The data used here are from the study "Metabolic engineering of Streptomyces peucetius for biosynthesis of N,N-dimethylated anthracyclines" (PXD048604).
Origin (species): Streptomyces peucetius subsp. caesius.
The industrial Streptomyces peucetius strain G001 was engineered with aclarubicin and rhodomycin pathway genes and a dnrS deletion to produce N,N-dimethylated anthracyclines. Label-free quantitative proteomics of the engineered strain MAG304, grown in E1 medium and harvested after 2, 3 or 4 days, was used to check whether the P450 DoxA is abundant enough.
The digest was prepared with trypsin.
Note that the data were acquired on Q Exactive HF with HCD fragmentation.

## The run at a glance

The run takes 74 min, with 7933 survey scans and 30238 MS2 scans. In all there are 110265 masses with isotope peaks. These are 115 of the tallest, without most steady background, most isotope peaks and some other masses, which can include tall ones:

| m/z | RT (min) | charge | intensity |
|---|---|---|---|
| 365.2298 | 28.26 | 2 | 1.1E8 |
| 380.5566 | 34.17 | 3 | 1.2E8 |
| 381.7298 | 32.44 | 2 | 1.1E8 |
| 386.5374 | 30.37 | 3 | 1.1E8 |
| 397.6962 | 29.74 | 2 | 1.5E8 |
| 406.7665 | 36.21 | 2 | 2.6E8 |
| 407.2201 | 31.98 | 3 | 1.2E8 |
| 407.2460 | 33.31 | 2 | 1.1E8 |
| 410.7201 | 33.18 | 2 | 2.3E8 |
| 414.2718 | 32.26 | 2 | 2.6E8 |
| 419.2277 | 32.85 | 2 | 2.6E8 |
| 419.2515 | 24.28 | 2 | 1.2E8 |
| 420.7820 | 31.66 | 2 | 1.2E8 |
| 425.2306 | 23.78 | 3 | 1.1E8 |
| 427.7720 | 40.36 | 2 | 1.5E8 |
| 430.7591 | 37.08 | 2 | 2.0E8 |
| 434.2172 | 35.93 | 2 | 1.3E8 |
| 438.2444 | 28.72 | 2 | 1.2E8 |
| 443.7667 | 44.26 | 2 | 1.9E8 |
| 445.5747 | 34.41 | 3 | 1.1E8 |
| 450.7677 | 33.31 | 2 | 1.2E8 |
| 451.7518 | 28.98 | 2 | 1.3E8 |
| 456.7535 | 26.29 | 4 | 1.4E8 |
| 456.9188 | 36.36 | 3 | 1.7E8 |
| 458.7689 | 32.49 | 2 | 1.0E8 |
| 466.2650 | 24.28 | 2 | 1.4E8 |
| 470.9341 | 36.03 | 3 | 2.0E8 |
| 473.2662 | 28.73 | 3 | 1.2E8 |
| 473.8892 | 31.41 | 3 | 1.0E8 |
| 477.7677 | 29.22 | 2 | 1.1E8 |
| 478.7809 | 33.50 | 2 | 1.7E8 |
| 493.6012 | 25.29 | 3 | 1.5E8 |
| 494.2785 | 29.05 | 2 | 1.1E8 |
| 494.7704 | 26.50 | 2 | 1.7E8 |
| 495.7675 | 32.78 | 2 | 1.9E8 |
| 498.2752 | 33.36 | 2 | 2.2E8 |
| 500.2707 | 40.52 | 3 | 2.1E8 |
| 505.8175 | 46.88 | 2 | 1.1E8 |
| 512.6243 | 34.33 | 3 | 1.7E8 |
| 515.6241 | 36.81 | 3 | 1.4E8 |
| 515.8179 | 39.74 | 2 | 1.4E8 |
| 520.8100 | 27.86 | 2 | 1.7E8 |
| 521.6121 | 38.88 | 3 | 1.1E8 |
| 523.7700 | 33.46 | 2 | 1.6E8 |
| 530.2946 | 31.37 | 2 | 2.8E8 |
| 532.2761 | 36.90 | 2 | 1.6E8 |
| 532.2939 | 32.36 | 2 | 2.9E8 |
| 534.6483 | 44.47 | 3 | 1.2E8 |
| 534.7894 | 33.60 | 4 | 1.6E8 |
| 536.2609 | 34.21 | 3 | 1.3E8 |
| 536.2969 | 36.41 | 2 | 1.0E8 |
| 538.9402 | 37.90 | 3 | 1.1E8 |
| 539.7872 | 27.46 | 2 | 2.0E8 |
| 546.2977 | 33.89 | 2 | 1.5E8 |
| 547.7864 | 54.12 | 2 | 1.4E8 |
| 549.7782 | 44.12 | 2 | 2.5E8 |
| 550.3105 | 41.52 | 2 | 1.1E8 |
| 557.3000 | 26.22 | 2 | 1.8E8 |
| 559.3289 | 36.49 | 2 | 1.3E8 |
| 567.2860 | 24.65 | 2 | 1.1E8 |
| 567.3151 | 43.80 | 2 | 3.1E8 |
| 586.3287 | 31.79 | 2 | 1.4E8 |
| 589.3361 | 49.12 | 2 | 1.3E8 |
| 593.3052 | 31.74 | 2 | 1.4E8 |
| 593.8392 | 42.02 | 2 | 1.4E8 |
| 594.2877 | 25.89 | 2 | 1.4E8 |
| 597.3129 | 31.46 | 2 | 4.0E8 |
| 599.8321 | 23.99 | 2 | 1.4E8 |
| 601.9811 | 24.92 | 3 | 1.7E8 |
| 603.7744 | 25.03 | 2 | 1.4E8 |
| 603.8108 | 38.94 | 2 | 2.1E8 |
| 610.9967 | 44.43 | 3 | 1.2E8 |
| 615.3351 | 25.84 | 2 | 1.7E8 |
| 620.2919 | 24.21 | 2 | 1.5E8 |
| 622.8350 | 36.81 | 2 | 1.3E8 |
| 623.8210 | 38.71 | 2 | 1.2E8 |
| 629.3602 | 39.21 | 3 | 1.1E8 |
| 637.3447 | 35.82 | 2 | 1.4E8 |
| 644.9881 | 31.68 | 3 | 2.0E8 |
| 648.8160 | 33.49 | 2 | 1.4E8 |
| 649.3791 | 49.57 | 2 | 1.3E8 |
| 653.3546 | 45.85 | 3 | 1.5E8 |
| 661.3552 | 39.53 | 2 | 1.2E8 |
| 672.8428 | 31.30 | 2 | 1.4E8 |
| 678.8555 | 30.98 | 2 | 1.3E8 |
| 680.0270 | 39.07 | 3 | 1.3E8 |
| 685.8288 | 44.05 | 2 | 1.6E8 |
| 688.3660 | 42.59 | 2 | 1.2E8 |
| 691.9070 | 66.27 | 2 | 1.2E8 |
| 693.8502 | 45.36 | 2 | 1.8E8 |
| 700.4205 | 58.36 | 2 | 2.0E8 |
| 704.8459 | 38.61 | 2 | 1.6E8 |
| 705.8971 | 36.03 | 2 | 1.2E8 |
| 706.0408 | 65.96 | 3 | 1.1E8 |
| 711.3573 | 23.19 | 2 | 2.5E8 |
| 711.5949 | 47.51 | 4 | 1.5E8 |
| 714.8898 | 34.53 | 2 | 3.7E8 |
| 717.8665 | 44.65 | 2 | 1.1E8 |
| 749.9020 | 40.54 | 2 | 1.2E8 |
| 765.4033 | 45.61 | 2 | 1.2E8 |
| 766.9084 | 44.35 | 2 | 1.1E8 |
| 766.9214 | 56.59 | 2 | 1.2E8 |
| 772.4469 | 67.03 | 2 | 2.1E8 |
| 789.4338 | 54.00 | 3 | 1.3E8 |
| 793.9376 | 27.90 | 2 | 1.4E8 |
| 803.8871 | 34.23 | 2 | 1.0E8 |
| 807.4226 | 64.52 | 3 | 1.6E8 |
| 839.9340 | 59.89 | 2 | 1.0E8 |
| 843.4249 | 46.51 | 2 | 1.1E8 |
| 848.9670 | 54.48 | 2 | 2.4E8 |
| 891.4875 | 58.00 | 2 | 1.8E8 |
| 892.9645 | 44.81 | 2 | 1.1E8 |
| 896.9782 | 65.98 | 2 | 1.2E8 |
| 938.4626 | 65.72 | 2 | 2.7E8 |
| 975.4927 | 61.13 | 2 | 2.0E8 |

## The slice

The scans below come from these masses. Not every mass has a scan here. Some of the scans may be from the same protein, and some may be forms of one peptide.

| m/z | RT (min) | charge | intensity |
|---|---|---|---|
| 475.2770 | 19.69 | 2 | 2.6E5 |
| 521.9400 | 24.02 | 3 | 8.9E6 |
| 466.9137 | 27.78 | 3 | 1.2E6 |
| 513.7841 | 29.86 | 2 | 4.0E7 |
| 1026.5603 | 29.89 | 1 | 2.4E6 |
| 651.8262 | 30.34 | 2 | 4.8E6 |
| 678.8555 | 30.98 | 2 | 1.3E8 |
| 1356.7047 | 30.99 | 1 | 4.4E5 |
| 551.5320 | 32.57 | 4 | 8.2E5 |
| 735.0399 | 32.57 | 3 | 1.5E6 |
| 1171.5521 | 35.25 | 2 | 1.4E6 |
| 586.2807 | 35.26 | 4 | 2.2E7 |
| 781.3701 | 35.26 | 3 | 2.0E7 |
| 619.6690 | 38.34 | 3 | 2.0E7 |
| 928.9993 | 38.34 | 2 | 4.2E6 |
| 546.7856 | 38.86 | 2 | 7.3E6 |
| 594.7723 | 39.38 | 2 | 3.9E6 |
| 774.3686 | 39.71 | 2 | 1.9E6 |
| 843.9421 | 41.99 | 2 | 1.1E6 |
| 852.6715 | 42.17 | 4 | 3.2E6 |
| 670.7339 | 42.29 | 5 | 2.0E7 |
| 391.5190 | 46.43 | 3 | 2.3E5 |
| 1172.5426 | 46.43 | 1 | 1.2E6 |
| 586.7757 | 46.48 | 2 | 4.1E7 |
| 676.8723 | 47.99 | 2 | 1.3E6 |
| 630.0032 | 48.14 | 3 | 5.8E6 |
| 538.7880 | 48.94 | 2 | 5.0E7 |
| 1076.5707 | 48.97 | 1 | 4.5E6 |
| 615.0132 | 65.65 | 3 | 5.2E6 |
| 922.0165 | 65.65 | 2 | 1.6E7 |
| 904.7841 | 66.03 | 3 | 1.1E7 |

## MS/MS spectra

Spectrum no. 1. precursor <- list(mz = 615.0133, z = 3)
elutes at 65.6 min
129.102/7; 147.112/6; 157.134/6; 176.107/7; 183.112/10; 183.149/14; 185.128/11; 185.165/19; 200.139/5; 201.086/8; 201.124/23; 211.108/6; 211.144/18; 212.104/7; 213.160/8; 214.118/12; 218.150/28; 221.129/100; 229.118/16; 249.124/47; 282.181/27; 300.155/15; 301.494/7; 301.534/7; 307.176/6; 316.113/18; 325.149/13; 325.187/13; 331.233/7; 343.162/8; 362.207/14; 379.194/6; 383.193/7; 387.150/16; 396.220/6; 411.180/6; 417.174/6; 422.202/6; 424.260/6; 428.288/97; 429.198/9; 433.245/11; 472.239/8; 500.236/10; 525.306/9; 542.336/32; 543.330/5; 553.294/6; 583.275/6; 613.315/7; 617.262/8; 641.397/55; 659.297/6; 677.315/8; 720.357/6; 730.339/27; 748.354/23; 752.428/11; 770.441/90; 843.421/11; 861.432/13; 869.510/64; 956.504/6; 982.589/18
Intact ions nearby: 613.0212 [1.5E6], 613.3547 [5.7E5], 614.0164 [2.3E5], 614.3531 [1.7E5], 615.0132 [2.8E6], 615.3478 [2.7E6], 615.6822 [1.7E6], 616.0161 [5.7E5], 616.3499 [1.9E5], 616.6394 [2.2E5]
Fragment matches:
147.112 y1 +K
218.150 y2 +A
331.233 y3 +L
428.288 y4 +P
542.336 y5 +N
641.397 y6 +V
770.441 y7 +E
869.510 y8 +V
982.589 y9 +L
249.124 b2 +TF
362.207 b3 +I
433.245 b4 +A
677.315 b6 +ED
748.354 b7 +A
861.432 b8 +L
129.102 y1-H2O
200.139 y2-H2O
201.124 y2-NH3
525.306 y5-NH3
752.428 y7-H2O
730.339 b7-H2O
843.421 b8-H2O
956.504 b9-H2O
221.129 a2
720.357 a7
157.134 internal-IA-CO
183.149 internal-PL-CO
185.128 internal-IA
185.165 internal-LV-CO
201.086 internal-AE
211.108 internal-VE-H2O
211.144 internal-PL
212.104 internal-NP
213.160 internal-LV
214.118 internal-VN
229.118 internal-VE
282.181 internal-PLA
300.155 internal-DAL
316.113 internal-AED
325.149 internal-EVN-H2O
325.187 internal-NPL
343.162 internal-EVN
387.150 internal-AEDA
429.198 internal-IAED
Rank 1: TFIAEDALLVEVNPLAK
Est. probability: 99%
Alternatives: -
From: Succinate--CoA ligase [ADP-forming] subunit beta (sucC, A0ABY6IA98)

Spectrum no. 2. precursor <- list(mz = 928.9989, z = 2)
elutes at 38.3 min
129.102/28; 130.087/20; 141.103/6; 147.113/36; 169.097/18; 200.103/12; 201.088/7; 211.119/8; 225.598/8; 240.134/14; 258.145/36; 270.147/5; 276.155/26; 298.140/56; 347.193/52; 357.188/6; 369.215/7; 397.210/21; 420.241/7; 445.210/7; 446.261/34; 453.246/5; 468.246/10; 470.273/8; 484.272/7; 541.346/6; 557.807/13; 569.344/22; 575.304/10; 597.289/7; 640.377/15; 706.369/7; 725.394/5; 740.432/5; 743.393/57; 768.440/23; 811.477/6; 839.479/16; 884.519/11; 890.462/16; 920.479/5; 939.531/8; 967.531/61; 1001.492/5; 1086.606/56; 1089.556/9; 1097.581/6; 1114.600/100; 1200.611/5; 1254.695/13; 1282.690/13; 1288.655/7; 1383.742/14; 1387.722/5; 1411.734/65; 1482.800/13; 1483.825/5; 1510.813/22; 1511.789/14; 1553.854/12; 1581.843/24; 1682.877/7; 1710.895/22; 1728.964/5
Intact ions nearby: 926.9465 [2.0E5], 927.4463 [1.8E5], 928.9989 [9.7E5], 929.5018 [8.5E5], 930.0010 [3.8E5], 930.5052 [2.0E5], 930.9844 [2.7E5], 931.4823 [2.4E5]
Fragment matches:
147.113 y1 +K
276.155 y2 +E
347.193 y3 +A
446.261 y4 +V
575.304 y5 +E
743.393 y7 +PA
890.462 y8 +F
1089.556 y10 +AQ
1288.655 y12 +AQ
1387.722 y13 +V
357.188 b3 +ARE
470.273 b4 +I
569.344 b5 +V
640.377 b6 +A
768.440 b7 +Q
839.479 b8 +A
420.241 b8(2+)
967.531 b9 +Q
484.272 b9(2+)
1114.600 b10 +F
557.807 b10(2+)
1282.690 b12 +PA
1411.734 b13 +E
706.369 b13(2+)
1510.813 b14 +V
1581.843 b15 +A
1710.895 b16 +E
129.102 y1-H2O
130.087 y1-NH3
258.145 y2-H2O
1001.492 y9-NH3
1482.800 y14-H2O
211.119 b2-NH3
453.246 b4-NH3
1097.581 b10-NH3
541.346 a5
811.477 a8
939.531 a9
1086.606 a10
1254.695 a12
1383.742 a13
1553.854 a15
1682.877 a16
920.479 prec-NH3(2+)
141.103 internal-PA-CO
169.097 internal-PA
200.103 internal-AQ
201.088 internal-AE
298.140 internal-PAE
397.210 internal-PAEV
445.210 internal-FPAE
468.246 internal-PAEVA
597.289 internal-PAEVAE
Rank 1: AREIVAQAQFPAEVAEK
Est. probability: 99%
Alternatives: -
From: Succinate--CoA ligase [ADP-forming] subunit beta (sucC, A0ABY6IA98)

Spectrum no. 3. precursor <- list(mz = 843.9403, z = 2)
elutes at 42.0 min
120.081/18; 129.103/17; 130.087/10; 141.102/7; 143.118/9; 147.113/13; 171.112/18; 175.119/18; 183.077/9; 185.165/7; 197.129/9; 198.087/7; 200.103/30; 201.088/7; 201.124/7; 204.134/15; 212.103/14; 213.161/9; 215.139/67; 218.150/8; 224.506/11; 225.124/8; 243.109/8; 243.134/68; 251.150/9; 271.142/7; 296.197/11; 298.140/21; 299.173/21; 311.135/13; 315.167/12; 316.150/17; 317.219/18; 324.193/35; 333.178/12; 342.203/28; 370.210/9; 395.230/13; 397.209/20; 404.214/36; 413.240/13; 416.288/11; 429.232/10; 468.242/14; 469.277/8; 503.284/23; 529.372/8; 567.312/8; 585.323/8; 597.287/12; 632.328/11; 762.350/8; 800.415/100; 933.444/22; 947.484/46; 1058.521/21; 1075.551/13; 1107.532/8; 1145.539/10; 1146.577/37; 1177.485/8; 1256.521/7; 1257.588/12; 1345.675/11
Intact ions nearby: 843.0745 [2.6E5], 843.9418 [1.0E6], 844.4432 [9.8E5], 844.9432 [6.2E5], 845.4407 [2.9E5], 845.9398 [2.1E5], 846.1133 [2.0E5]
Fragment matches:
147.113 y1 +K
333.178 y2 +E[Carbamidomethyl]
404.214 y3 +A
503.284 y4 +V
632.328 y5 +E
800.415 y7 +PA
947.484 y8 +F
1075.551 y9 +Q
1146.577 y10 +A
1345.675 y12 +AQ
243.134 b2 +EI
342.203 b3 +V
413.240 b4 +A
129.103 y1-H2O
130.087 y1-NH3
315.167 y2-H2O
316.150 y2-NH3
1058.521 y9-NH3
225.124 b2-H2O
324.193 b3-H2O
395.230 b4-H2O
215.139 a2
143.118 internal-VA-CO
171.112 internal-VA
183.077 internal-AE-H2O
185.165 internal-IV-CO
200.103 internal-AQ
201.088 internal-AE
213.161 internal-IV
271.142 internal-AQA
298.140 internal-PAE
299.173 internal-VAQ
370.210 internal-VAQA
397.209 internal-PAEV
468.242 internal-PAEVA
120.081 imm(F)
Rank 1: EIVAQAQFPAEVAE[Carbamidomethyl]K
Est. probability: 75%
Alternatives: -
From: Succinate--CoA ligase [ADP-forming] subunit beta (sucC, A0ABY6IA98), if the peptide is right

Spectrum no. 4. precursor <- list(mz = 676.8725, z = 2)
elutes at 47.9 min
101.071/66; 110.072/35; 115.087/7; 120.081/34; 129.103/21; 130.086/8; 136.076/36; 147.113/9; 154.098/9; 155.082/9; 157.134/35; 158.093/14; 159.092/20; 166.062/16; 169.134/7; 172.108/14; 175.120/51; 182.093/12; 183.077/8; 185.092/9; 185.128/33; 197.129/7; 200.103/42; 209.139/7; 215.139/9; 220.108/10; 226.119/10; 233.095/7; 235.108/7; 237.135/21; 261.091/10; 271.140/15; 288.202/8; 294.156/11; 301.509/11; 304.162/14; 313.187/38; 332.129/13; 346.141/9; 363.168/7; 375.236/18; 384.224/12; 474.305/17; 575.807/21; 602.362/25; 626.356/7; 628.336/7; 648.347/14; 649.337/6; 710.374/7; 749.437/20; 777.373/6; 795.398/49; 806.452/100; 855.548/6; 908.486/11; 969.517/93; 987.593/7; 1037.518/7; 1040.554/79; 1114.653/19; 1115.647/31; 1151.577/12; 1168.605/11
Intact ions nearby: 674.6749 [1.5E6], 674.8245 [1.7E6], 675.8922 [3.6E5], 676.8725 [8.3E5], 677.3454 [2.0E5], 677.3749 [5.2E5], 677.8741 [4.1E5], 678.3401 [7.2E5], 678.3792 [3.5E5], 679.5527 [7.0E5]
Fragment matches:
175.120 y1 +R
288.202 y2 +L
375.236 y3 +S
474.305 y4 +V
602.362 y5 +Q
749.437 y6 +F
806.452 y7 +G
969.517 y8 +Y
1040.554 y9 +A
1168.605 y10 +Q
185.128 b2 +LA
313.187 b3 +Q
384.224 b4 +A
158.093 y1-NH3
1151.577 y10-NH3
575.807 y10-H2O(2+)
157.134 a2
172.108 internal-AQ-CO
200.103 internal-AQ
235.108 internal-AY
271.140 internal-AQA
363.168 internal-QAY
101.071 imm(Q)
120.081 imm(F)
136.076 imm(Y)
Rank 1: LAQAYGFQVSLR
Est. probability: 99%
Alternatives: -

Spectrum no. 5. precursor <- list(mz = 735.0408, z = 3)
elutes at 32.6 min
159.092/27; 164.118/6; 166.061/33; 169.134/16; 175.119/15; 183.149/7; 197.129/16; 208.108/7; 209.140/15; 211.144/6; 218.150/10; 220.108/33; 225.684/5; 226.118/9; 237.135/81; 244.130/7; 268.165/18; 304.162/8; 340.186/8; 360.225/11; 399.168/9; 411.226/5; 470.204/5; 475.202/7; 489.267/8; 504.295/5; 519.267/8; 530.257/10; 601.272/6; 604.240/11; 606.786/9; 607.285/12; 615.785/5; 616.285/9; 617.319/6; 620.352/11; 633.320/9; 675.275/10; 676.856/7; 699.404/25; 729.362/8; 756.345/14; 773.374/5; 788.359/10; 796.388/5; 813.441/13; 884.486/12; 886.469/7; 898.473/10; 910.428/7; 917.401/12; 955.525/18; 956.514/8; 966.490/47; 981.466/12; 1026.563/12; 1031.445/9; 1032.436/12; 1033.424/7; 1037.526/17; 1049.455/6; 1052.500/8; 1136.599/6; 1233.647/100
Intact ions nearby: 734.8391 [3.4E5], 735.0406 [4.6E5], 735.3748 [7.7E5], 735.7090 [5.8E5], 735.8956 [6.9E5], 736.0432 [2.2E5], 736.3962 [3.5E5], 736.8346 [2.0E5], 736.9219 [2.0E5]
Fragment matches:
218.150 y2 +AK
360.225 y4 +AA
489.267 y5 +E
699.404 y7 +PL
813.441 y8 +N
884.486 y9 +A
955.525 y10 +A
1026.563 y11 +A
226.118 b2 +QP
1049.455 b9
208.108 b2-H2O
604.240 b5-NH3
675.275 b6-NH3
788.359 b7-NH3
917.401 b8-NH3
1031.445 b9-H2O
1032.436 b9-NH3
615.785 b11-H2O(2+)
616.285 b11-NH3(2+)
729.362 prec-NH3(3+)
340.186 internal-PLE
411.226 internal-PLEA
Rank 1: QPEHEALEDKAAANPLEAAAK
Est. probability: 99%
Alternatives: -
From: Succinate--CoA ligase [ADP-forming] subunit beta (sucC, A0ABY6IA98)
Probable co-eluting peptide: VHPVAPLPEPEER (2+, m/z 735.40): y1 175.119, b2 237.135, y2 304.162, b5 504.295, y4 530.257, y8 966.490, y9 1037.526, y10 1136.599, y11 1233.647

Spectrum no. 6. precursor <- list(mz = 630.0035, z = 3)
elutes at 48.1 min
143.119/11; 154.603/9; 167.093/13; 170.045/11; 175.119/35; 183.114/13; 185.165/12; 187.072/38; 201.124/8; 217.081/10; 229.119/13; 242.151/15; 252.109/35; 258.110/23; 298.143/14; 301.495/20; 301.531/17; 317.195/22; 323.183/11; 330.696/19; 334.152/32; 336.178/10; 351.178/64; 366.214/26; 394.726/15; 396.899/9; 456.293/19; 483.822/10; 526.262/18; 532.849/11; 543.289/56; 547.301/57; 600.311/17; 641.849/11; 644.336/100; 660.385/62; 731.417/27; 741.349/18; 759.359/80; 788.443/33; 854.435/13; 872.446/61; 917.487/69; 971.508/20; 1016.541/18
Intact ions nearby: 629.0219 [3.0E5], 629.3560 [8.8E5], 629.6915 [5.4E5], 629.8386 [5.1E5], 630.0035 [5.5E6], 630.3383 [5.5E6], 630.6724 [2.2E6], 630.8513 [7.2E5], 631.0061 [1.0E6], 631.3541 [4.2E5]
Fragment matches:
175.119 y1 +R
317.195 y3 +AA
543.289 y5 +PE
644.336 y6 +T
759.359 y7 +D
872.446 y8 +I
971.508 y9 +V
252.109 b2 +[Carbamidomethyl]-HG
351.178 b3 +V
547.301 b5 +PV
660.385 b6 +L
330.696 b6(2+)
731.417 b7 +A
366.214 b7(2+)
788.443 b8 +G
394.726 b8(2+)
917.487 b9 +E
1016.541 b10 +V
526.262 y5-NH3
741.349 y7-H2O
854.435 y8-H2O
167.093 a1
323.183 a3
187.072 internal-GE
201.124 internal-EV-CO
217.081 internal-DT
229.119 internal-EV
242.151 internal-LAG
258.110 internal-AGE
298.143 internal-PEA
Rank 1: [Carbamidomethyl]-HGVPVLAGEVIDTPEAAR
Est. probability: 35%
Alternatives: H[Carbamidomethyl]GVPVLAGEVIDTPEAAR [35%]
The fragments leave the site open.
From: Succinate--CoA ligase [ADP-forming] subunit beta (sucC, A0ABY6IA98), if the peptide is right

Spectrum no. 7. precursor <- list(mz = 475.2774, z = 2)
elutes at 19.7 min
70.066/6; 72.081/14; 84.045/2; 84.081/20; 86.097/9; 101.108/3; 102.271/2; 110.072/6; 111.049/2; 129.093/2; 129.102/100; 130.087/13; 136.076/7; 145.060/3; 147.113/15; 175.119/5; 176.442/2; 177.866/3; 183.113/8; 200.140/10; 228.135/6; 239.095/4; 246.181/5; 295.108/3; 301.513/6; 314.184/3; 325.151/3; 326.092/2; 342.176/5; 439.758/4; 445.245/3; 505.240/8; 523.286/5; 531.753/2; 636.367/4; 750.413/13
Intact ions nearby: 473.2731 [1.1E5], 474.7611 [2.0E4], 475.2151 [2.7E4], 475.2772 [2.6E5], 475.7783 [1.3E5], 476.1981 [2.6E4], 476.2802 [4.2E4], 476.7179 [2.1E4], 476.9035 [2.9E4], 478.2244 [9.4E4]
Fragment matches:
147.113 y1 +K
246.181 y2 +V
523.286 y4 +NY
636.367 y5 +L
750.413 y6 +N
439.758 y7(2+) +K
200.140 b2 +AK
314.184 b3 +N
129.102 y1-H2O
130.087 y1-NH3
183.113 b2-NH3
342.176 internal-NLN
505.240 internal-NLNY
72.081 imm(V)
84.081 imm(K-NH3)
86.097 imm(L/I)
101.108 imm(K)
136.076 imm(Y)
Rank 1: AKNLNYVK
Est. probability: 99%
Alternatives: -
From: Succinate--CoA ligase [ADP-forming] subunit beta (sucC, A0ABY6IA98)

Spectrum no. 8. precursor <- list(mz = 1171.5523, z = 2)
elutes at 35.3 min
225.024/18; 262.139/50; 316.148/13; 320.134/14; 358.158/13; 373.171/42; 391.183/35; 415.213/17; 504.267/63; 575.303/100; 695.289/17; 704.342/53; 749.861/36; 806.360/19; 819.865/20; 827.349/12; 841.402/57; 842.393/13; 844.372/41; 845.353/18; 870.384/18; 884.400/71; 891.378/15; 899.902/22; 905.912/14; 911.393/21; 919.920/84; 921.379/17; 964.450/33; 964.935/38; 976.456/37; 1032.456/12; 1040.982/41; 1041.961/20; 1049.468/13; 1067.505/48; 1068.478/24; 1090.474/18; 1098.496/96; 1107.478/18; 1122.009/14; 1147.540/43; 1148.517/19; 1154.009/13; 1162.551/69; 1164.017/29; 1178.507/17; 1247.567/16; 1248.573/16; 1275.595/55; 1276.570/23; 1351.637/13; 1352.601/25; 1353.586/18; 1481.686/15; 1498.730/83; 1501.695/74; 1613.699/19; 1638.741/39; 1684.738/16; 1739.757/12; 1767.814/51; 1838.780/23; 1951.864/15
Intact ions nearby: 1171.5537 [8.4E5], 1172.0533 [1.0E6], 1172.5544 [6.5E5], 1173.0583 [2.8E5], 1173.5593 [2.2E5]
Fragment matches:
262.139 y2 +DK
391.183 y3 +E
504.267 y4 +L
575.303 y5 +A
704.342 y6 +E
841.402 y7 +H
1067.505 y9 +PE
1351.637 y11 +RQ
1498.730 y12 +F
749.861 y12(2+)
964.450 y16(2+)
1122.009 y19(2+) +SLD
415.213 b4
844.372 b8
1147.540 b10 +FR
1275.595 b11 +Q
1501.695 b13 +PE
1638.741 b14 +H
819.865 b14(2+)
1767.814 b15 +E
884.400 b15(2+)
919.920 b16(2+) +A
976.456 b17(2+) +L
1040.982 b18(2+) +E
1098.496 b19(2+) +D
373.171 y3-H2O
1481.686 y12-NH3
827.349 b8-NH3
911.393 b16-NH3(2+)
1032.456 b18-NH3(2+)
1162.551 prec-H2O(2+)
316.148 internal-SLD
Rank 1: VSLDENADFRQPEHEALEDK
Est. probability: 99%
Alternatives: -
From: Succinate--CoA ligase [ADP-forming] subunit beta (sucC, A0ABY6IA98)

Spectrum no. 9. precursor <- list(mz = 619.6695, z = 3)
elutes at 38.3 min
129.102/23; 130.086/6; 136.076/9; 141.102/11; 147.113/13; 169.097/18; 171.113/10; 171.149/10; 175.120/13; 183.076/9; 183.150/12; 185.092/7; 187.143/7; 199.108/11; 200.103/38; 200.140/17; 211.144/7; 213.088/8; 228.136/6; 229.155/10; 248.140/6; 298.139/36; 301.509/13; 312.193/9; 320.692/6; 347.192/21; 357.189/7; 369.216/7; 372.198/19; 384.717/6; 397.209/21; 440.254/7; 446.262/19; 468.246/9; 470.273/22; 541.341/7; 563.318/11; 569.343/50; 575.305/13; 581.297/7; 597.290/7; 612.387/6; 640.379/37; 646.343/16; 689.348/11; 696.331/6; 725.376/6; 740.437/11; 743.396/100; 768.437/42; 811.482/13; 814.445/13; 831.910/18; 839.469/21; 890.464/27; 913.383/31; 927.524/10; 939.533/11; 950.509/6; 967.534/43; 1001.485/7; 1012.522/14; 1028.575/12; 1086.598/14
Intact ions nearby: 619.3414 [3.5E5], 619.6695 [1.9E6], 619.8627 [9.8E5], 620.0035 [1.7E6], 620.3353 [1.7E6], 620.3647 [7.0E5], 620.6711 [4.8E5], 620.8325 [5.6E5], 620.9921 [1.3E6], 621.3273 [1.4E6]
The same neutral mass as scan 2, at another charge and at about the same time. Shared peaks include that scan's b8, b9, y1, y3, y4, y5, y7 and y8.
Fragment matches:
147.113 y1 +K
347.192 y3 +AE
446.262 y4 +V
575.305 y5 +E
646.343 y6 +A
743.396 y7 +P
372.198 y7(2+)
890.464 y8 +F
357.189 b3 +ARE
470.273 b4 +I
569.343 b5 +V
640.379 b6 +A
320.692 b6(2+)
768.437 b7 +Q
839.469 b8 +A
967.534 b9 +Q
129.102 y1-H2O
130.086 y1-NH3
950.509 b9-NH3
612.387 a6
811.482 a8
939.533 a9
141.102 internal-PA-CO
169.097 internal-PA
171.113 internal-VA
200.103 internal-AQ
298.139 internal-PAE
397.209 internal-PAEV
468.246 internal-PAEVA
597.290 internal-PAEVAE
Rank 1: AREIVAQAQFPAEVAEK
Est. probability: 99%
Alternatives: -
From: Succinate--CoA ligase [ADP-forming] subunit beta (sucC, A0ABY6IA98)

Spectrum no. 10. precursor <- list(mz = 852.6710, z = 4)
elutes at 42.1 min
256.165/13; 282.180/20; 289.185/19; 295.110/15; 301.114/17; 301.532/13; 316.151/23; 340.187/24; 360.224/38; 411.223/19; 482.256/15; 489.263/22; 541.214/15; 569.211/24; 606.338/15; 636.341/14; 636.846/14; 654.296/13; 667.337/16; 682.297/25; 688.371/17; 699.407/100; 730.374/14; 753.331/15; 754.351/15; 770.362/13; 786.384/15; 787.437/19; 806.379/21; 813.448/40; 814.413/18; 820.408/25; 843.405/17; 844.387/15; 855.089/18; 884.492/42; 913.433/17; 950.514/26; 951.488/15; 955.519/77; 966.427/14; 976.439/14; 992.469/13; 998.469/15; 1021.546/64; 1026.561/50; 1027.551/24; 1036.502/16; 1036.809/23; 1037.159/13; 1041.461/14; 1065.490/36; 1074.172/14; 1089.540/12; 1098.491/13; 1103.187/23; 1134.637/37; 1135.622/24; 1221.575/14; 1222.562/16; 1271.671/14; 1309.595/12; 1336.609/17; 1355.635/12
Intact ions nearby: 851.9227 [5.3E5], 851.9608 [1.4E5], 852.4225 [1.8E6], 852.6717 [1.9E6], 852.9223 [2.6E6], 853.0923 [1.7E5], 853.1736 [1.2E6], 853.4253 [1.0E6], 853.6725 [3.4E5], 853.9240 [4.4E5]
Fragment matches:
289.185 y3 +AAK
360.224 y4 +A
489.263 y5 +E
699.407 y7 +PL
813.448 y8 +N
884.492 y9 +A
955.519 y10 +A
1026.561 y11 +A
998.469 y27(3+)
1036.809 y28(3+) +D
1098.491 b19(2+)
282.180 b3-H2O
1355.635 b12-NH3
301.114 internal-NAD
316.151 internal-SLD
340.187 internal-PLE
411.223 internal-PLEA
482.256 internal-PLEAA
Rank 1: VSLDENADFRQPEHEALEDK[Carboxymethyl]AAANPLEAAAK
Est. probability: 35%
Alternatives: -
From: Succinate--CoA ligase [ADP-forming] subunit beta (sucC, A0ABY6IA98), if the peptide is right

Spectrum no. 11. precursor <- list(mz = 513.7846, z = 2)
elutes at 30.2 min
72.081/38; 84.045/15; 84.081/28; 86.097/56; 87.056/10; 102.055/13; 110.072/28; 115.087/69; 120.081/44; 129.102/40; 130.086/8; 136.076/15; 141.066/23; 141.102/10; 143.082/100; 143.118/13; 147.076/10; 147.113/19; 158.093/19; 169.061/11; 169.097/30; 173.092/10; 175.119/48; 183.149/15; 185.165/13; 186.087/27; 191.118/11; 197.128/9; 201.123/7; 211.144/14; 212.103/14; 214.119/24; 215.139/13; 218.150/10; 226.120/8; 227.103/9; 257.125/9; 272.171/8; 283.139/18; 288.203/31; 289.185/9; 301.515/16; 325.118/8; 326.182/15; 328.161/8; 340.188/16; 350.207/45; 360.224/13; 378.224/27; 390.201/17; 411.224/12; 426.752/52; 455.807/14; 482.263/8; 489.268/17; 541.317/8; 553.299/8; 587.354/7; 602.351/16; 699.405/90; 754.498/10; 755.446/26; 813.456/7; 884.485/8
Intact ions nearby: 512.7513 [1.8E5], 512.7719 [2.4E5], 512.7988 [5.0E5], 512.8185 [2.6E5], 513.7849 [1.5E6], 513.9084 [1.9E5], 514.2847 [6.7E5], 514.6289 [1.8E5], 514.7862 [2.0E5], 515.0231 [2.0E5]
Relative to scan 5, the neutral mass is about 1176.55 Da lighter. Recurring here: scan 5's y2, y4, y5, y7 and y9.
Fragment matches:
147.113 y1 +K
218.150 y2 +A
289.185 y3 +A
360.224 y4 +A
489.268 y5 +E
602.351 y6 +L
699.405 y7 +P
350.207 y7(2+)
884.485 y9 +AN
143.082 b2 +AA
214.119 b3 +A
328.161 b4 +N
129.102 y1-H2O
130.086 y1-NH3
201.123 y2-NH3
115.087 a2
257.125 internal-AAN
283.139 internal-ANP
340.188 internal-PLE
411.224 internal-PLEA
482.263 internal-PLEAA
553.299 internal-PLEAAA
84.045 imm(E-H2O)
84.081 imm(K-NH3)
86.097 imm(L/I)
87.056 imm(N)
102.055 imm(E)
Rank 1: AAANPLEAAAK
Est. probability: 99%
Alternatives: -
From: Succinate--CoA ligase [ADP-forming] subunit beta (sucC, A0ABY6IA98)

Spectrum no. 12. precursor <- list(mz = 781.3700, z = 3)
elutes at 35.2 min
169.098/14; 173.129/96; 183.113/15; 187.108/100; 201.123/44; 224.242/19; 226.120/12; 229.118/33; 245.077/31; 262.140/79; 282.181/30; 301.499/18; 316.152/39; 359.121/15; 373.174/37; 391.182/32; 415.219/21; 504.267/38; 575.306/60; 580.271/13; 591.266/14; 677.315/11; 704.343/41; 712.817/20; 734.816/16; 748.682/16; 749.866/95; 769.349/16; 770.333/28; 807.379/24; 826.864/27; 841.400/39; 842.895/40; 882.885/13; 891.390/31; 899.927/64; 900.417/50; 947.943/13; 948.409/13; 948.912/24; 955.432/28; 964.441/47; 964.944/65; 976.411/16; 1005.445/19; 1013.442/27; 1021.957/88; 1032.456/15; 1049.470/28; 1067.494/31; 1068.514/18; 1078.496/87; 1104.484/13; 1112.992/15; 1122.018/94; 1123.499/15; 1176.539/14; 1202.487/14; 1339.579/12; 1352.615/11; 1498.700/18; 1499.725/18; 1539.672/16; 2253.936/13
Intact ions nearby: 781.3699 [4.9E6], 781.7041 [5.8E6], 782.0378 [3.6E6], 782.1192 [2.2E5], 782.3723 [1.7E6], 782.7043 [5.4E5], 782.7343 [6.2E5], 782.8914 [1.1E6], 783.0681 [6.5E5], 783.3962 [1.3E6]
The same neutral mass as scan 8, in a different charge state and at about the same time. Shared peaks include scan 8's y4, y5, y6, y7, y9, y12(2+), y16(2+) and y19(2+).
Fragment matches:
262.140 y2 +DK
391.182 y3 +E
504.267 y4 +L
575.306 y5 +A
704.343 y6 +E
841.400 y7 +H
1067.494 y9 +PE
749.866 y12(2+) +FRQ
807.379 y13(2+) +D
842.895 y14(2+) +A
899.927 y15(2+) +N
964.441 y16(2+) +E
1021.957 y17(2+) +D
1078.496 y18(2+) +L
1122.018 y19(2+) +S
187.108 b2 +VS
415.219 b4 +LD
373.174 y3-H2O
1049.470 y9-H2O
955.432 y16-H2O(2+)
1013.442 y17-NH3(2+)
1112.992 y19-H2O(2+)
169.098 b2-H2O
282.181 b3-H2O
1032.456 b18-NH3(2+)
173.129 internal-SL-CO
183.113 internal-SL-H2O
201.123 internal-SL
226.120 internal-QP
229.118 internal-LD
245.077 internal-DE
316.152 internal-SLD
359.121 internal-DEN
964.944 y16(2+) 13C
Rank 1: VSLDENADFRQPEHEALEDK
Est. probability: 99%
Alternatives: -
From: Succinate--CoA ligase [ADP-forming] subunit beta (sucC, A0ABY6IA98)

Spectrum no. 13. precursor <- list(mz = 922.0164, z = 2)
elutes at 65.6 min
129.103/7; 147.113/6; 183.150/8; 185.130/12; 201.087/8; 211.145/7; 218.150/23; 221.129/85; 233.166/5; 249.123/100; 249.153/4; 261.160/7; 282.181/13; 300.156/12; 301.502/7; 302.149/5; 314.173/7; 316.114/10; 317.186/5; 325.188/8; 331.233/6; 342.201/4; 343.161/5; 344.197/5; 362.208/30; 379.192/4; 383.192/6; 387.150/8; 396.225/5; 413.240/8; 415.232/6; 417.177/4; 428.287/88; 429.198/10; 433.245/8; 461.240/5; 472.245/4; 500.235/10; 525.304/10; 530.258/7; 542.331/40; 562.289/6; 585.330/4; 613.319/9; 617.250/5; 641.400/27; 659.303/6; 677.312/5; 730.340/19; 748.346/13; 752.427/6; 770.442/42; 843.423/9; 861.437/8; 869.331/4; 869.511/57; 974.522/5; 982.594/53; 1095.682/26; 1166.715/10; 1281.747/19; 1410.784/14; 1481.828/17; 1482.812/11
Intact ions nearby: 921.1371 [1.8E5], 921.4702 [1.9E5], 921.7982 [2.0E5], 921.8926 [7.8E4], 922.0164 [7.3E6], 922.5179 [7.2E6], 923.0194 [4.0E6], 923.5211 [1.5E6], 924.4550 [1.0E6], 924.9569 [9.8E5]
Same neutral mass as scan 1, in a different charge state and at about the same time. Shared peaks include scan 1's y2, y3, y4, y5, y6, y7, y8 and y9.
Fragment matches:
147.113 y1 +K
218.150 y2 +A
331.233 y3 +L
428.287 y4 +P
542.331 y5 +N
641.400 y6 +V
770.442 y7 +E
869.511 y8 +V
982.594 y9 +L
1095.682 y10 +L
1166.715 y11 +A
1281.747 y12 +D
1410.784 y13 +E
1481.828 y14 +A
249.123 b2 +TF
362.208 b3 +I
433.245 b4 +A
562.289 b5 +E
677.312 b6 +D
748.346 b7 +A
861.437 b8 +L
974.522 b9 +L
129.103 y1-H2O
525.304 y5-NH3
752.427 y7-H2O
344.197 b3-H2O
415.232 b4-H2O
659.303 b6-H2O
730.340 b7-H2O
843.423 b8-H2O
221.129 a2
183.150 internal-PL-CO
185.130 internal-IA
201.087 internal-AE
211.145 internal-PL
233.166 internal-FI-CO
261.160 internal-FI
282.181 internal-PLA
300.156 internal-DAL
314.173 internal-IAE
316.114 internal-AED
325.188 internal-NPL
342.201 internal-LVE
343.161 internal-EVN
387.150 internal-AEDA
396.225 internal-NPLA
413.240 internal-DALL
429.198 internal-IAED
461.240 internal-FIAE
Rank 1: TFIAEDALLVEVNPLAK
Est. probability: 99%
Alternatives: -
From: Succinate--CoA ligase [ADP-forming] subunit beta (sucC, A0ABY6IA98)

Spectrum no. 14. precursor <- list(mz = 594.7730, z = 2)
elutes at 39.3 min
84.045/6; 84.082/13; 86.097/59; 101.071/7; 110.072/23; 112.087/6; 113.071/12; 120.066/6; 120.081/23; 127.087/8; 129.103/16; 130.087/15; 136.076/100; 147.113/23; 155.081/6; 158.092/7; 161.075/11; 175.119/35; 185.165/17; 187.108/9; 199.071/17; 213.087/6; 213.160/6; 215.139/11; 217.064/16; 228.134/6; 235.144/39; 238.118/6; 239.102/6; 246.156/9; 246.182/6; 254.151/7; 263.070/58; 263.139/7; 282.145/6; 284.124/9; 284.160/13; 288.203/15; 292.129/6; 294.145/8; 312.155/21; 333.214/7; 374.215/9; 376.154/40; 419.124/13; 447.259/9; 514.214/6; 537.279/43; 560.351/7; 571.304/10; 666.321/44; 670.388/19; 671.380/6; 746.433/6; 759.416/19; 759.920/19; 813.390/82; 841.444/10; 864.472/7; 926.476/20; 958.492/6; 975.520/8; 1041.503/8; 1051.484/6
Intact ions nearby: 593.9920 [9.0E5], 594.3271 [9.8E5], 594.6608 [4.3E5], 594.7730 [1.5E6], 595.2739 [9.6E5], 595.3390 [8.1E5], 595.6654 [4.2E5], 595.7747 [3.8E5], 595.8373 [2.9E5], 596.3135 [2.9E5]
Fragment matches:
175.119 y1 +R
246.156 y2 +A
374.215 y3 +Q
537.279 y4 +Y
666.321 y5 +E
813.390 y6 +F
926.476 y7 +L
1041.503 y8 +D
263.070 b2 +M[Oxidation]D
376.154 b3 +L
158.092 y1-NH3
199.071 b2-CH4SO
312.155 b3-CH4SO
292.129 internal-YQ
84.045 imm(E-H2O)
86.097 imm(L/I)
101.071 imm(Q)
112.087 imm(R-NH3)
120.081 imm(F)
136.076 imm(Y)
Rank 1: M[Oxidation]DLFEYQAR
Est. probability: 99%
Alternatives: -
From: Succinate--CoA ligase [ADP-forming] subunit beta (sucC, A0ABY6IA98)

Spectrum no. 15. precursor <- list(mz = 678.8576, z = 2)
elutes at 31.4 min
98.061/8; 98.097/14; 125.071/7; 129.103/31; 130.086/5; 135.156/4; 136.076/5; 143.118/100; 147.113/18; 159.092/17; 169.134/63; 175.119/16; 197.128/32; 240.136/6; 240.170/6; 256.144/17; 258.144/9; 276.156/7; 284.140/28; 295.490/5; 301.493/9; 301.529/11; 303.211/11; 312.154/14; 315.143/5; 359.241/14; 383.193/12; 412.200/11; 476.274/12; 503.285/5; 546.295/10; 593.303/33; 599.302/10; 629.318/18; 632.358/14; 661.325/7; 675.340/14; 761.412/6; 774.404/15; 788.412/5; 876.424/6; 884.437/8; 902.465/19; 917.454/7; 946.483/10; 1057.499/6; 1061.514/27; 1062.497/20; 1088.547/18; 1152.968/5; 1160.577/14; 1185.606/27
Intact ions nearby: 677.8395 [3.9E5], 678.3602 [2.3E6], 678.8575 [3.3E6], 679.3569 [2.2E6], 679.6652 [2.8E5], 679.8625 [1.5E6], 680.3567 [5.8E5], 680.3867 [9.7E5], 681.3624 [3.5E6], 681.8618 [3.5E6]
Fragment matches:
147.113 y1 +K
276.156 y2 +E
476.274 y4 +SI
632.358 y6 +GV
761.412 y7 +E
946.483 y9 +AN
1061.514 y10 +D
1160.577 y11 +V
629.318 y12(2+) +P
197.128 b2 +VP
129.103 y1-H2O
130.086 y1-NH3
258.144 y2-H2O
169.134 a2
312.154 internal-PVD
383.193 internal-PVDA
Rank 1: VPVDANEGVSIEK
Est. probability: 99%
Alternatives: -
From: Succinate--CoA ligase [ADP-forming] subunit beta (sucC, A0ABY6IA98)

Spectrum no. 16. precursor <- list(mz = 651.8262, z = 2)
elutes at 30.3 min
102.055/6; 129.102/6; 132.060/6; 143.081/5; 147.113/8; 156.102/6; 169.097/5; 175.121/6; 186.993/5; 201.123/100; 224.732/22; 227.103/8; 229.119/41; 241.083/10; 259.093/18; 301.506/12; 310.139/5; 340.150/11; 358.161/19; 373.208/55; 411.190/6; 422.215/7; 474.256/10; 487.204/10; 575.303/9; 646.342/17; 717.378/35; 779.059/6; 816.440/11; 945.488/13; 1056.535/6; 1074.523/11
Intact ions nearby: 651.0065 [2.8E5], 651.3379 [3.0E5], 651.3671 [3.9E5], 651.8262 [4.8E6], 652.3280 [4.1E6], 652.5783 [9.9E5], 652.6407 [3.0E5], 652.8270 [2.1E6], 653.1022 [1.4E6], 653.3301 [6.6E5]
Fragment matches:
147.113 y1 +K
373.208 y3 +PE
474.256 y4 +T
575.303 y5 +T
646.342 y6 +A
717.378 y7 +A
816.440 y8 +V
945.488 y9 +E
1074.523 y10 +E
229.119 b2 +DI
358.161 b3 +E
487.204 b4 +E
129.102 y1-H2O
340.150 b3-H2O
201.123 a2
143.081 internal-AA
227.103 internal-PE
241.083 internal-EE-H2O
259.093 internal-EE
102.055 imm(E)
Rank 1: DIEEVAATTPEK
Est. probability: 99%
Alternatives: -
From: Succinate--CoA ligase [ADP-forming] subunit beta (sucC, A0ABY6IA98)

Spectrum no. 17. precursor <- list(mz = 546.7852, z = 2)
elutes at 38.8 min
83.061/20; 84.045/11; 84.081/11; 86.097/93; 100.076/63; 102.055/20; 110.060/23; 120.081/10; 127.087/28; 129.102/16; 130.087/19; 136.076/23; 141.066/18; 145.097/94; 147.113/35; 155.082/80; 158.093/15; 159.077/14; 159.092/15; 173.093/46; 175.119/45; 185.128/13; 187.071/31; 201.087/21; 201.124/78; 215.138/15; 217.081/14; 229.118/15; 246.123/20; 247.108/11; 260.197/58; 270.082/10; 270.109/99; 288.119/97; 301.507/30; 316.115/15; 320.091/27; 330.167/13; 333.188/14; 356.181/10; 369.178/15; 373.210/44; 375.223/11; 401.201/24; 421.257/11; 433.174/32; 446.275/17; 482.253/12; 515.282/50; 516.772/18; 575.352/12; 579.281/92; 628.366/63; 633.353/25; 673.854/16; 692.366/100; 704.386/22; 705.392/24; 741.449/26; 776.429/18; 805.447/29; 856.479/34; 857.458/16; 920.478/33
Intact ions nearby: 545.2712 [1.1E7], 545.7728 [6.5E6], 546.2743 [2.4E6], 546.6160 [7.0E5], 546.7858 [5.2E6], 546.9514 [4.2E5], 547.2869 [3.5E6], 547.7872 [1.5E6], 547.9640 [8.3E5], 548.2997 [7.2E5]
Fragment matches:
147.113 y1 +K
260.197 y2 +I
375.223 y3 +D
579.281 y5 +GM[Oxidation]
692.366 y6 +L
805.447 y7 +I
920.478 y8 +D
173.093 b2 +AT
288.119 b3 +D
401.201 b4 +I
129.102 y1-H2O
130.087 y1-NH3
515.282 y5-CH4SO
628.366 y6-CH4SO
741.449 y7-CH4SO
856.479 y8-CH4SO
155.082 b2-H2O
270.109 b3-H2O
145.097 a2
373.210 a4
201.124 internal-DI-CO
217.081 internal-TD
229.118 internal-DI
320.091 internal-GM[Oxidation]D
330.167 internal-TDI
433.174 internal-LGM[Oxidation]D
84.081 imm(K-NH3)
86.097 imm(L/I)
Rank 1: ATDILGM[Oxidation]DIK
Est. probability: 99%
Alternatives: -
From: Succinate--CoA ligase [ADP-forming] subunit beta (sucC, A0ABY6IA98)

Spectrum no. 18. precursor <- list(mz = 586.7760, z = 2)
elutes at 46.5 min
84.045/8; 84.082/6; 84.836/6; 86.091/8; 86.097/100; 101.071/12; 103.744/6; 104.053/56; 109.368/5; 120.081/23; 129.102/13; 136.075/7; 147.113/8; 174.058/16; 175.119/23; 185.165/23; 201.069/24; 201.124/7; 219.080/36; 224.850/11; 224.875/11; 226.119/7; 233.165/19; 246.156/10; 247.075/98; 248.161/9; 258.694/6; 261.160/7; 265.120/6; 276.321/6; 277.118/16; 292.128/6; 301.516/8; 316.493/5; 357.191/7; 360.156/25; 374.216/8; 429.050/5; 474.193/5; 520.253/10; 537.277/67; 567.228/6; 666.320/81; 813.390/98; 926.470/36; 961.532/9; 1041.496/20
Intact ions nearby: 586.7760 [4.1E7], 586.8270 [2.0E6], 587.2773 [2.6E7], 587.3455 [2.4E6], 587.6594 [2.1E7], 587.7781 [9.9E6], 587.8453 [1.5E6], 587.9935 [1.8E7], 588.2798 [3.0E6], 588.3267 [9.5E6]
Relative to scan 14, the neutral mass is about 15.99 Da lighter. Shared peaks include that scan's y1, y2, y3, y4, y5, y6, y7 and y8. Shifted by that mass: scan 14's b2 to 247.075, b3 to 360.156.
Fragment matches:
175.119 y1 +R
246.156 y2 +A
374.216 y3 +Q
537.277 y4 +Y
666.320 y5 +E
813.390 y6 +F
926.470 y7 +L
1041.496 y8 +D
247.075 b2 +MD
360.156 b3 +L
357.191 y3-NH3
520.253 y4-NH3
219.080 a2
233.165 internal-LF-CO
261.160 internal-LF
277.118 internal-FE
292.128 internal-YQ
84.045 imm(E-H2O)
86.097 imm(L/I)
101.071 imm(Q)
104.053 imm(M)
120.081 imm(F)
136.075 imm(Y)
Rank 1: MDLFEYQAR
Est. probability: 99%
Alternatives: -
From: Succinate--CoA ligase [ADP-forming] subunit beta (sucC, A0ABY6IA98)

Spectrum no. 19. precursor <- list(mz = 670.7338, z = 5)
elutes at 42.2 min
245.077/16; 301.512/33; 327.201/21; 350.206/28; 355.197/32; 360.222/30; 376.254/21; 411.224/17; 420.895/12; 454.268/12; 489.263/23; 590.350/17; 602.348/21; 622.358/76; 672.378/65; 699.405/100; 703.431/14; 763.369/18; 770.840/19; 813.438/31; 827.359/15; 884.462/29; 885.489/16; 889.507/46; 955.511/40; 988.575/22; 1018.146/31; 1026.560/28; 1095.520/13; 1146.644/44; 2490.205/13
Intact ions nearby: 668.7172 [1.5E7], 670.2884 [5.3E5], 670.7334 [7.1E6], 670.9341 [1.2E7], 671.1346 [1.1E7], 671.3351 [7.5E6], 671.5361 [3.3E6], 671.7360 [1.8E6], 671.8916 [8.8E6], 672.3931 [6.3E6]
Against scan 5, the neutral mass is about 1146.53 Da heavier. Shared peaks include scan 5's y4, y5, y7, y8, y10 and y11.
Fragment matches:
360.222 y4
489.263 y5 +E
602.348 y6 +L
699.405 y7 +P
350.206 y7(2+)
813.438 y8 +N
884.462 y9 +A
955.511 y10 +A
1026.560 y11 +A
411.224 internal-PLEA
Rank 1: VSLDENADFRQPEHEALEDKAAANPLEAAAK
Est. probability: 60%
Alternatives: -
From: Succinate--CoA ligase [ADP-forming] subunit beta (sucC, A0ABY6IA98), if the peptide is right

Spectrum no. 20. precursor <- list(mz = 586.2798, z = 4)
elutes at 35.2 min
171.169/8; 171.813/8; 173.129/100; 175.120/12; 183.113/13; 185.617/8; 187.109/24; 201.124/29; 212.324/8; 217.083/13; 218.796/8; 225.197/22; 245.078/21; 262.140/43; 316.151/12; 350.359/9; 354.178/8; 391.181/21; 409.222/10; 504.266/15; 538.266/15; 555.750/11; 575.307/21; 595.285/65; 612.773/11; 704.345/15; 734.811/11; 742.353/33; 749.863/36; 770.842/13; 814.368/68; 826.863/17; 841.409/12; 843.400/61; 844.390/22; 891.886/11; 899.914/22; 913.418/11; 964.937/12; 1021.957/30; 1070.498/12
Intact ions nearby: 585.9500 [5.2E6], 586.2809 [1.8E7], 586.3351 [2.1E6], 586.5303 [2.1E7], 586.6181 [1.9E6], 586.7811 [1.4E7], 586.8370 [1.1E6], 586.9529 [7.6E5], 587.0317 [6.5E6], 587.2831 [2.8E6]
The same neutral mass as scan 8, at another charge and at about the same time. Recurring here: that scan's y2, y3, y4, y5, y6, y7 and y12(2+).
Fragment matches:
262.140 y2 +DK
391.181 y3 +E
504.266 y4 +L
575.307 y5 +A
704.345 y6 +E
841.409 y7 +H
749.863 y12(2+)
899.914 y15(2+) +NAD
1021.957 y17(2+) +DE
187.109 b2 +VS
742.353 b13-H2O(2+)
316.151 internal-SLD
Rank 1: VSLDENADFRQPEHEALEDK
Est. probability: 99%
Alternatives: -
From: Succinate--CoA ligase [ADP-forming] subunit beta (sucC, A0ABY6IA98)

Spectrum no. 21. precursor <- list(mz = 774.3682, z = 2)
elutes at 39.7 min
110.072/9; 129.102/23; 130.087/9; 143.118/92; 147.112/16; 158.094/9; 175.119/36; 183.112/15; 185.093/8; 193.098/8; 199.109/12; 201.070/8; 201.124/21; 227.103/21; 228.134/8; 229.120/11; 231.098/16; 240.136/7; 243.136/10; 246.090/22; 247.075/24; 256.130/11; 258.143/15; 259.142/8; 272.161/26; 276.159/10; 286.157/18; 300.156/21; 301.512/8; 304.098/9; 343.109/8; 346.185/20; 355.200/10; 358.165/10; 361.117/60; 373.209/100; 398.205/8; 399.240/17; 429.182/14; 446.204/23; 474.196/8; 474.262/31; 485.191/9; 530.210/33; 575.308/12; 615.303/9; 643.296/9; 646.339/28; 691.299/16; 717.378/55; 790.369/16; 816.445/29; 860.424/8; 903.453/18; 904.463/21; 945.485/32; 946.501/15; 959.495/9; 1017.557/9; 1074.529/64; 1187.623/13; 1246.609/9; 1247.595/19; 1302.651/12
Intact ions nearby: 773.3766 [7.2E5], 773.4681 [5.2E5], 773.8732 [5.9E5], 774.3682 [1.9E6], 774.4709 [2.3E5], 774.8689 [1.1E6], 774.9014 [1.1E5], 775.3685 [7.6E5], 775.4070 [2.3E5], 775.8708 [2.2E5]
Against scan 16, the neutral mass is about 245.08 Da heavier. The peaks in common include scan 16's y3, y4, y5, y6, y7, y8, y9 and y10. Moved by the same mass: scan 16's b2 to 474.196 (b5 here).
Fragment matches:
147.112 y1 +K
276.159 y2 +E
373.209 y3 +P
474.262 y4 +T
575.308 y5 +T
646.339 y6 +A
717.378 y7 +A
816.445 y8 +V
945.485 y9 +E
1074.529 y10 +E
1187.623 y11 +I
1302.651 y12 +D
246.090 b3 +GGM
361.117 b4 +D
474.196 b5 +I
129.102 y1-H2O
130.087 y1-NH3
258.143 y2-H2O
355.200 y3-H2O
343.109 b4-H2O
446.204 a5
199.109 internal-TP
201.124 internal-DI-CO
227.103 internal-PE
229.120 internal-DI
243.136 internal-IE
247.075 internal-MD
300.156 internal-EVA
304.098 internal-GMD
Rank 1: GGMDIEEVAATTPEK
Est. probability: 99%
Alternatives: -
From: Succinate--CoA ligase [ADP-forming] subunit beta (sucC, A0ABY6IA98)

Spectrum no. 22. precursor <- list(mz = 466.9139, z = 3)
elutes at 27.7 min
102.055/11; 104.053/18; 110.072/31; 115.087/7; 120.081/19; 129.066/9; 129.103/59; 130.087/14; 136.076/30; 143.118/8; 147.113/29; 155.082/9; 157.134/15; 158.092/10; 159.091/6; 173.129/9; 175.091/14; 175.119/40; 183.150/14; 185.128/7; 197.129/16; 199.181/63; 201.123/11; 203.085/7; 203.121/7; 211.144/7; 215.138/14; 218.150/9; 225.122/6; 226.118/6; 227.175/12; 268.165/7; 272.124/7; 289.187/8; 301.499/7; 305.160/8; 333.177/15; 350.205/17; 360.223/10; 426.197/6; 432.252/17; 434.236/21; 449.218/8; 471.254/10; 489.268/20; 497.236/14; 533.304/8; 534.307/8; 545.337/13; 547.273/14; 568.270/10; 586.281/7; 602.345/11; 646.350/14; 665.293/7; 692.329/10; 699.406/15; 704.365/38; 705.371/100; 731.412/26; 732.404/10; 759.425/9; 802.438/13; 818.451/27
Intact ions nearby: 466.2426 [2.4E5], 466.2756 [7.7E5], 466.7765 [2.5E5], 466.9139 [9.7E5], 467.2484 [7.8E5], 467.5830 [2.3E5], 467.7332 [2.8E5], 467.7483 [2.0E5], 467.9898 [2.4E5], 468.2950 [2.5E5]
Against scan 11, this peptide measures about 372.17 Da heavier. Recurring here: that scan's y1, y2, y3, y4, y5, y6, y7 and y7(2+). Shifted by that mass: that scan's b3 to 586.281 (b6 here).
Fragment matches:
147.113 y1 +K
218.150 y2 +A
289.187 y3 +A
360.223 y4 +A
489.268 y5 +E
602.345 y6 +L
699.406 y7 +P
350.205 y7(2+)
586.281 b6
129.103 y1-H2O
130.087 y1-NH3
201.123 y2-NH3
471.254 y5-H2O
434.236 y9-NH3(2+)
426.197 b4-H2O
497.236 b5-H2O
568.270 b6-H2O
102.055 a1
272.124 internal-EAA
Rank 1: EDKAAANPLEAAAK
Est. probability: 99%
Alternatives: -
From: Succinate--CoA ligase [ADP-forming] subunit beta (sucC, A0ABY6IA98)

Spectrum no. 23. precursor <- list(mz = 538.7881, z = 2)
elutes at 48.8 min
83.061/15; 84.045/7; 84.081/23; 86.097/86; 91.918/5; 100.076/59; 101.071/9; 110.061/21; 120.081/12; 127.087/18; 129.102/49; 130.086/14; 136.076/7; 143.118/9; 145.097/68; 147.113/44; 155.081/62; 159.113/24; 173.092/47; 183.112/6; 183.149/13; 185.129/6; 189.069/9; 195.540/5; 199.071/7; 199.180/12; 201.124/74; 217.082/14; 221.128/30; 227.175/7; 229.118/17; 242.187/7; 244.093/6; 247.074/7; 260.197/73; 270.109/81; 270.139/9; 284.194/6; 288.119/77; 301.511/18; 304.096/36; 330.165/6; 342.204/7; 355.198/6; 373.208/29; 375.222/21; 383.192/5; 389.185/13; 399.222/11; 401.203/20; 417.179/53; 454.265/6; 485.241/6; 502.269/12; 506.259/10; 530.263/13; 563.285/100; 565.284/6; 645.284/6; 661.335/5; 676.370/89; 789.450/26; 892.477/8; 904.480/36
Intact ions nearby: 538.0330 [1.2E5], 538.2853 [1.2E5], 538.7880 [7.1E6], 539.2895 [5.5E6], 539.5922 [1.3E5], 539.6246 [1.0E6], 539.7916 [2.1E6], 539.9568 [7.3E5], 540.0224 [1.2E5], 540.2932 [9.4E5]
Compared with scan 17, the neutral mass is about 15.99 Da lighter. Recurring here: that scan's b2, b3, b4, y1, y2 and y3. Moved by the same mass: that scan's y5 to 563.285, y6 to 676.370, y7 to 789.450, y8 to 904.480.
Fragment matches:
147.113 y1 +K
260.197 y2 +I
375.222 y3 +D
506.259 y4 +M
563.285 y5 +G
676.370 y6 +L
789.450 y7 +I
904.480 y8 +D
173.092 b2 +AT
288.119 b3 +D
401.203 b4 +I
129.102 y1-H2O
130.086 y1-NH3
242.187 y2-H2O
155.081 b2-H2O
270.109 b3-H2O
383.192 b4-H2O
145.097 a2
373.208 a4
189.069 internal-GM
199.071 internal-TD-H2O
199.180 internal-IL-CO
201.124 internal-DI-CO
217.082 internal-TD
227.175 internal-IL
229.118 internal-DI
247.074 internal-MD
284.194 internal-ILG
304.096 internal-GMD
330.165 internal-TDI
342.204 internal-DIL
399.222 internal-DILG
417.179 internal-LGMD
84.081 imm(K-NH3)
86.097 imm(L/I)
Rank 1: ATDILGMDIK
Est. probability: 99%
Alternatives: -
From: Succinate--CoA ligase [ADP-forming] subunit beta (sucC, A0ABY6IA98)

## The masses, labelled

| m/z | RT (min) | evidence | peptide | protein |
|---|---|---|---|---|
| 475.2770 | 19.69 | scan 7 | AKNLNYVK | sucC |
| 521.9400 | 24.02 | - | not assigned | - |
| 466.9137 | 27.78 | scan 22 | EDKAAANPLEAAAK | sucC |
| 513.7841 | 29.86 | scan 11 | AAANPLEAAAK | sucC |
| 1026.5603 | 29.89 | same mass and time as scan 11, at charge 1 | AAANPLEAAAK | sucC |
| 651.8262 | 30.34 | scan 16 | DIEEVAATTPEK | sucC |
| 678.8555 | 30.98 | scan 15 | VPVDANEGVSIEK | sucC |
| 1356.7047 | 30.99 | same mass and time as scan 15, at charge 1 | VPVDANEGVSIEK | sucC |
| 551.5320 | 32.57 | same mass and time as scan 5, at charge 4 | QPEHEALEDKAAANPLEAAAK | sucC |
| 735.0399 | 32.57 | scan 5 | QPEHEALEDKAAANPLEAAAK | sucC |
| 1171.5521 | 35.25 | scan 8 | VSLDENADFRQPEHEALEDK | sucC |
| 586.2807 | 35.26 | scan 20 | VSLDENADFRQPEHEALEDK | sucC |
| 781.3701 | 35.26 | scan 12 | VSLDENADFRQPEHEALEDK | sucC |
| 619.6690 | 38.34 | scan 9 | AREIVAQAQFPAEVAEK | sucC |
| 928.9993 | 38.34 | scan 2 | AREIVAQAQFPAEVAEK | sucC |
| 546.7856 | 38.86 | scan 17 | ATDILGM[Oxidation]DIK | sucC |
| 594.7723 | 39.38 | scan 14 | M[Oxidation]DLFEYQAR | sucC |
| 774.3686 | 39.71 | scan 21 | GGMDIEEVAATTPEK | sucC |
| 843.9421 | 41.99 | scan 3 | EIVAQAQFPAEVAE[Carbamidomethyl]K (uncertain) | sucC, if the peptide is right |
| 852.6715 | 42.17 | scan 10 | VSLDENADFRQPEHEALEDK[Carboxymethyl]AAANPLEAAAK (only a guess) | sucC, if the peptide is right |
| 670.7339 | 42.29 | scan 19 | VSLDENADFRQPEHEALEDKAAANPLEAAAK (uncertain) | sucC, if the peptide is right |
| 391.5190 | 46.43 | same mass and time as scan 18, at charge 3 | MDLFEYQAR | sucC |
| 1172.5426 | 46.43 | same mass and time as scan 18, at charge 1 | MDLFEYQAR | sucC |
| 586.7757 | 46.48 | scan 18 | MDLFEYQAR | sucC |
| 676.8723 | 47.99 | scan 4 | LAQAYGFQVSLR | - |
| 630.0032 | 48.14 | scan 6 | [Carbamidomethyl]-HGVPVLAGEVIDTPEAAR (only a guess) | sucC, if the peptide is right |
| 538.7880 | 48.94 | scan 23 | ATDILGMDIK | sucC |
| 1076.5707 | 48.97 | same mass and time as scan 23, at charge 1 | ATDILGMDIK | sucC |
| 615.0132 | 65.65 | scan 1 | TFIAEDALLVEVNPLAK | sucC |
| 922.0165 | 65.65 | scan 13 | TFIAEDALLVEVNPLAK | sucC |
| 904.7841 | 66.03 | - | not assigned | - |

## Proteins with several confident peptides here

- Scans 1, 2, 5, 7, 8, 9, 11, 12, 13, 14, 15, 16, 17, 18, 20, 21, 22 and 23: 12 peptides of Succinate--CoA ligase [ADP-forming] subunit beta (sucC, A0ABY6IA98). These scans cover residues 1-9, 72-81, 122-136, 140-169, 180-196 and 209-247 of its 393 residues. Scans 3, 6, 10 and 19 may belong here too.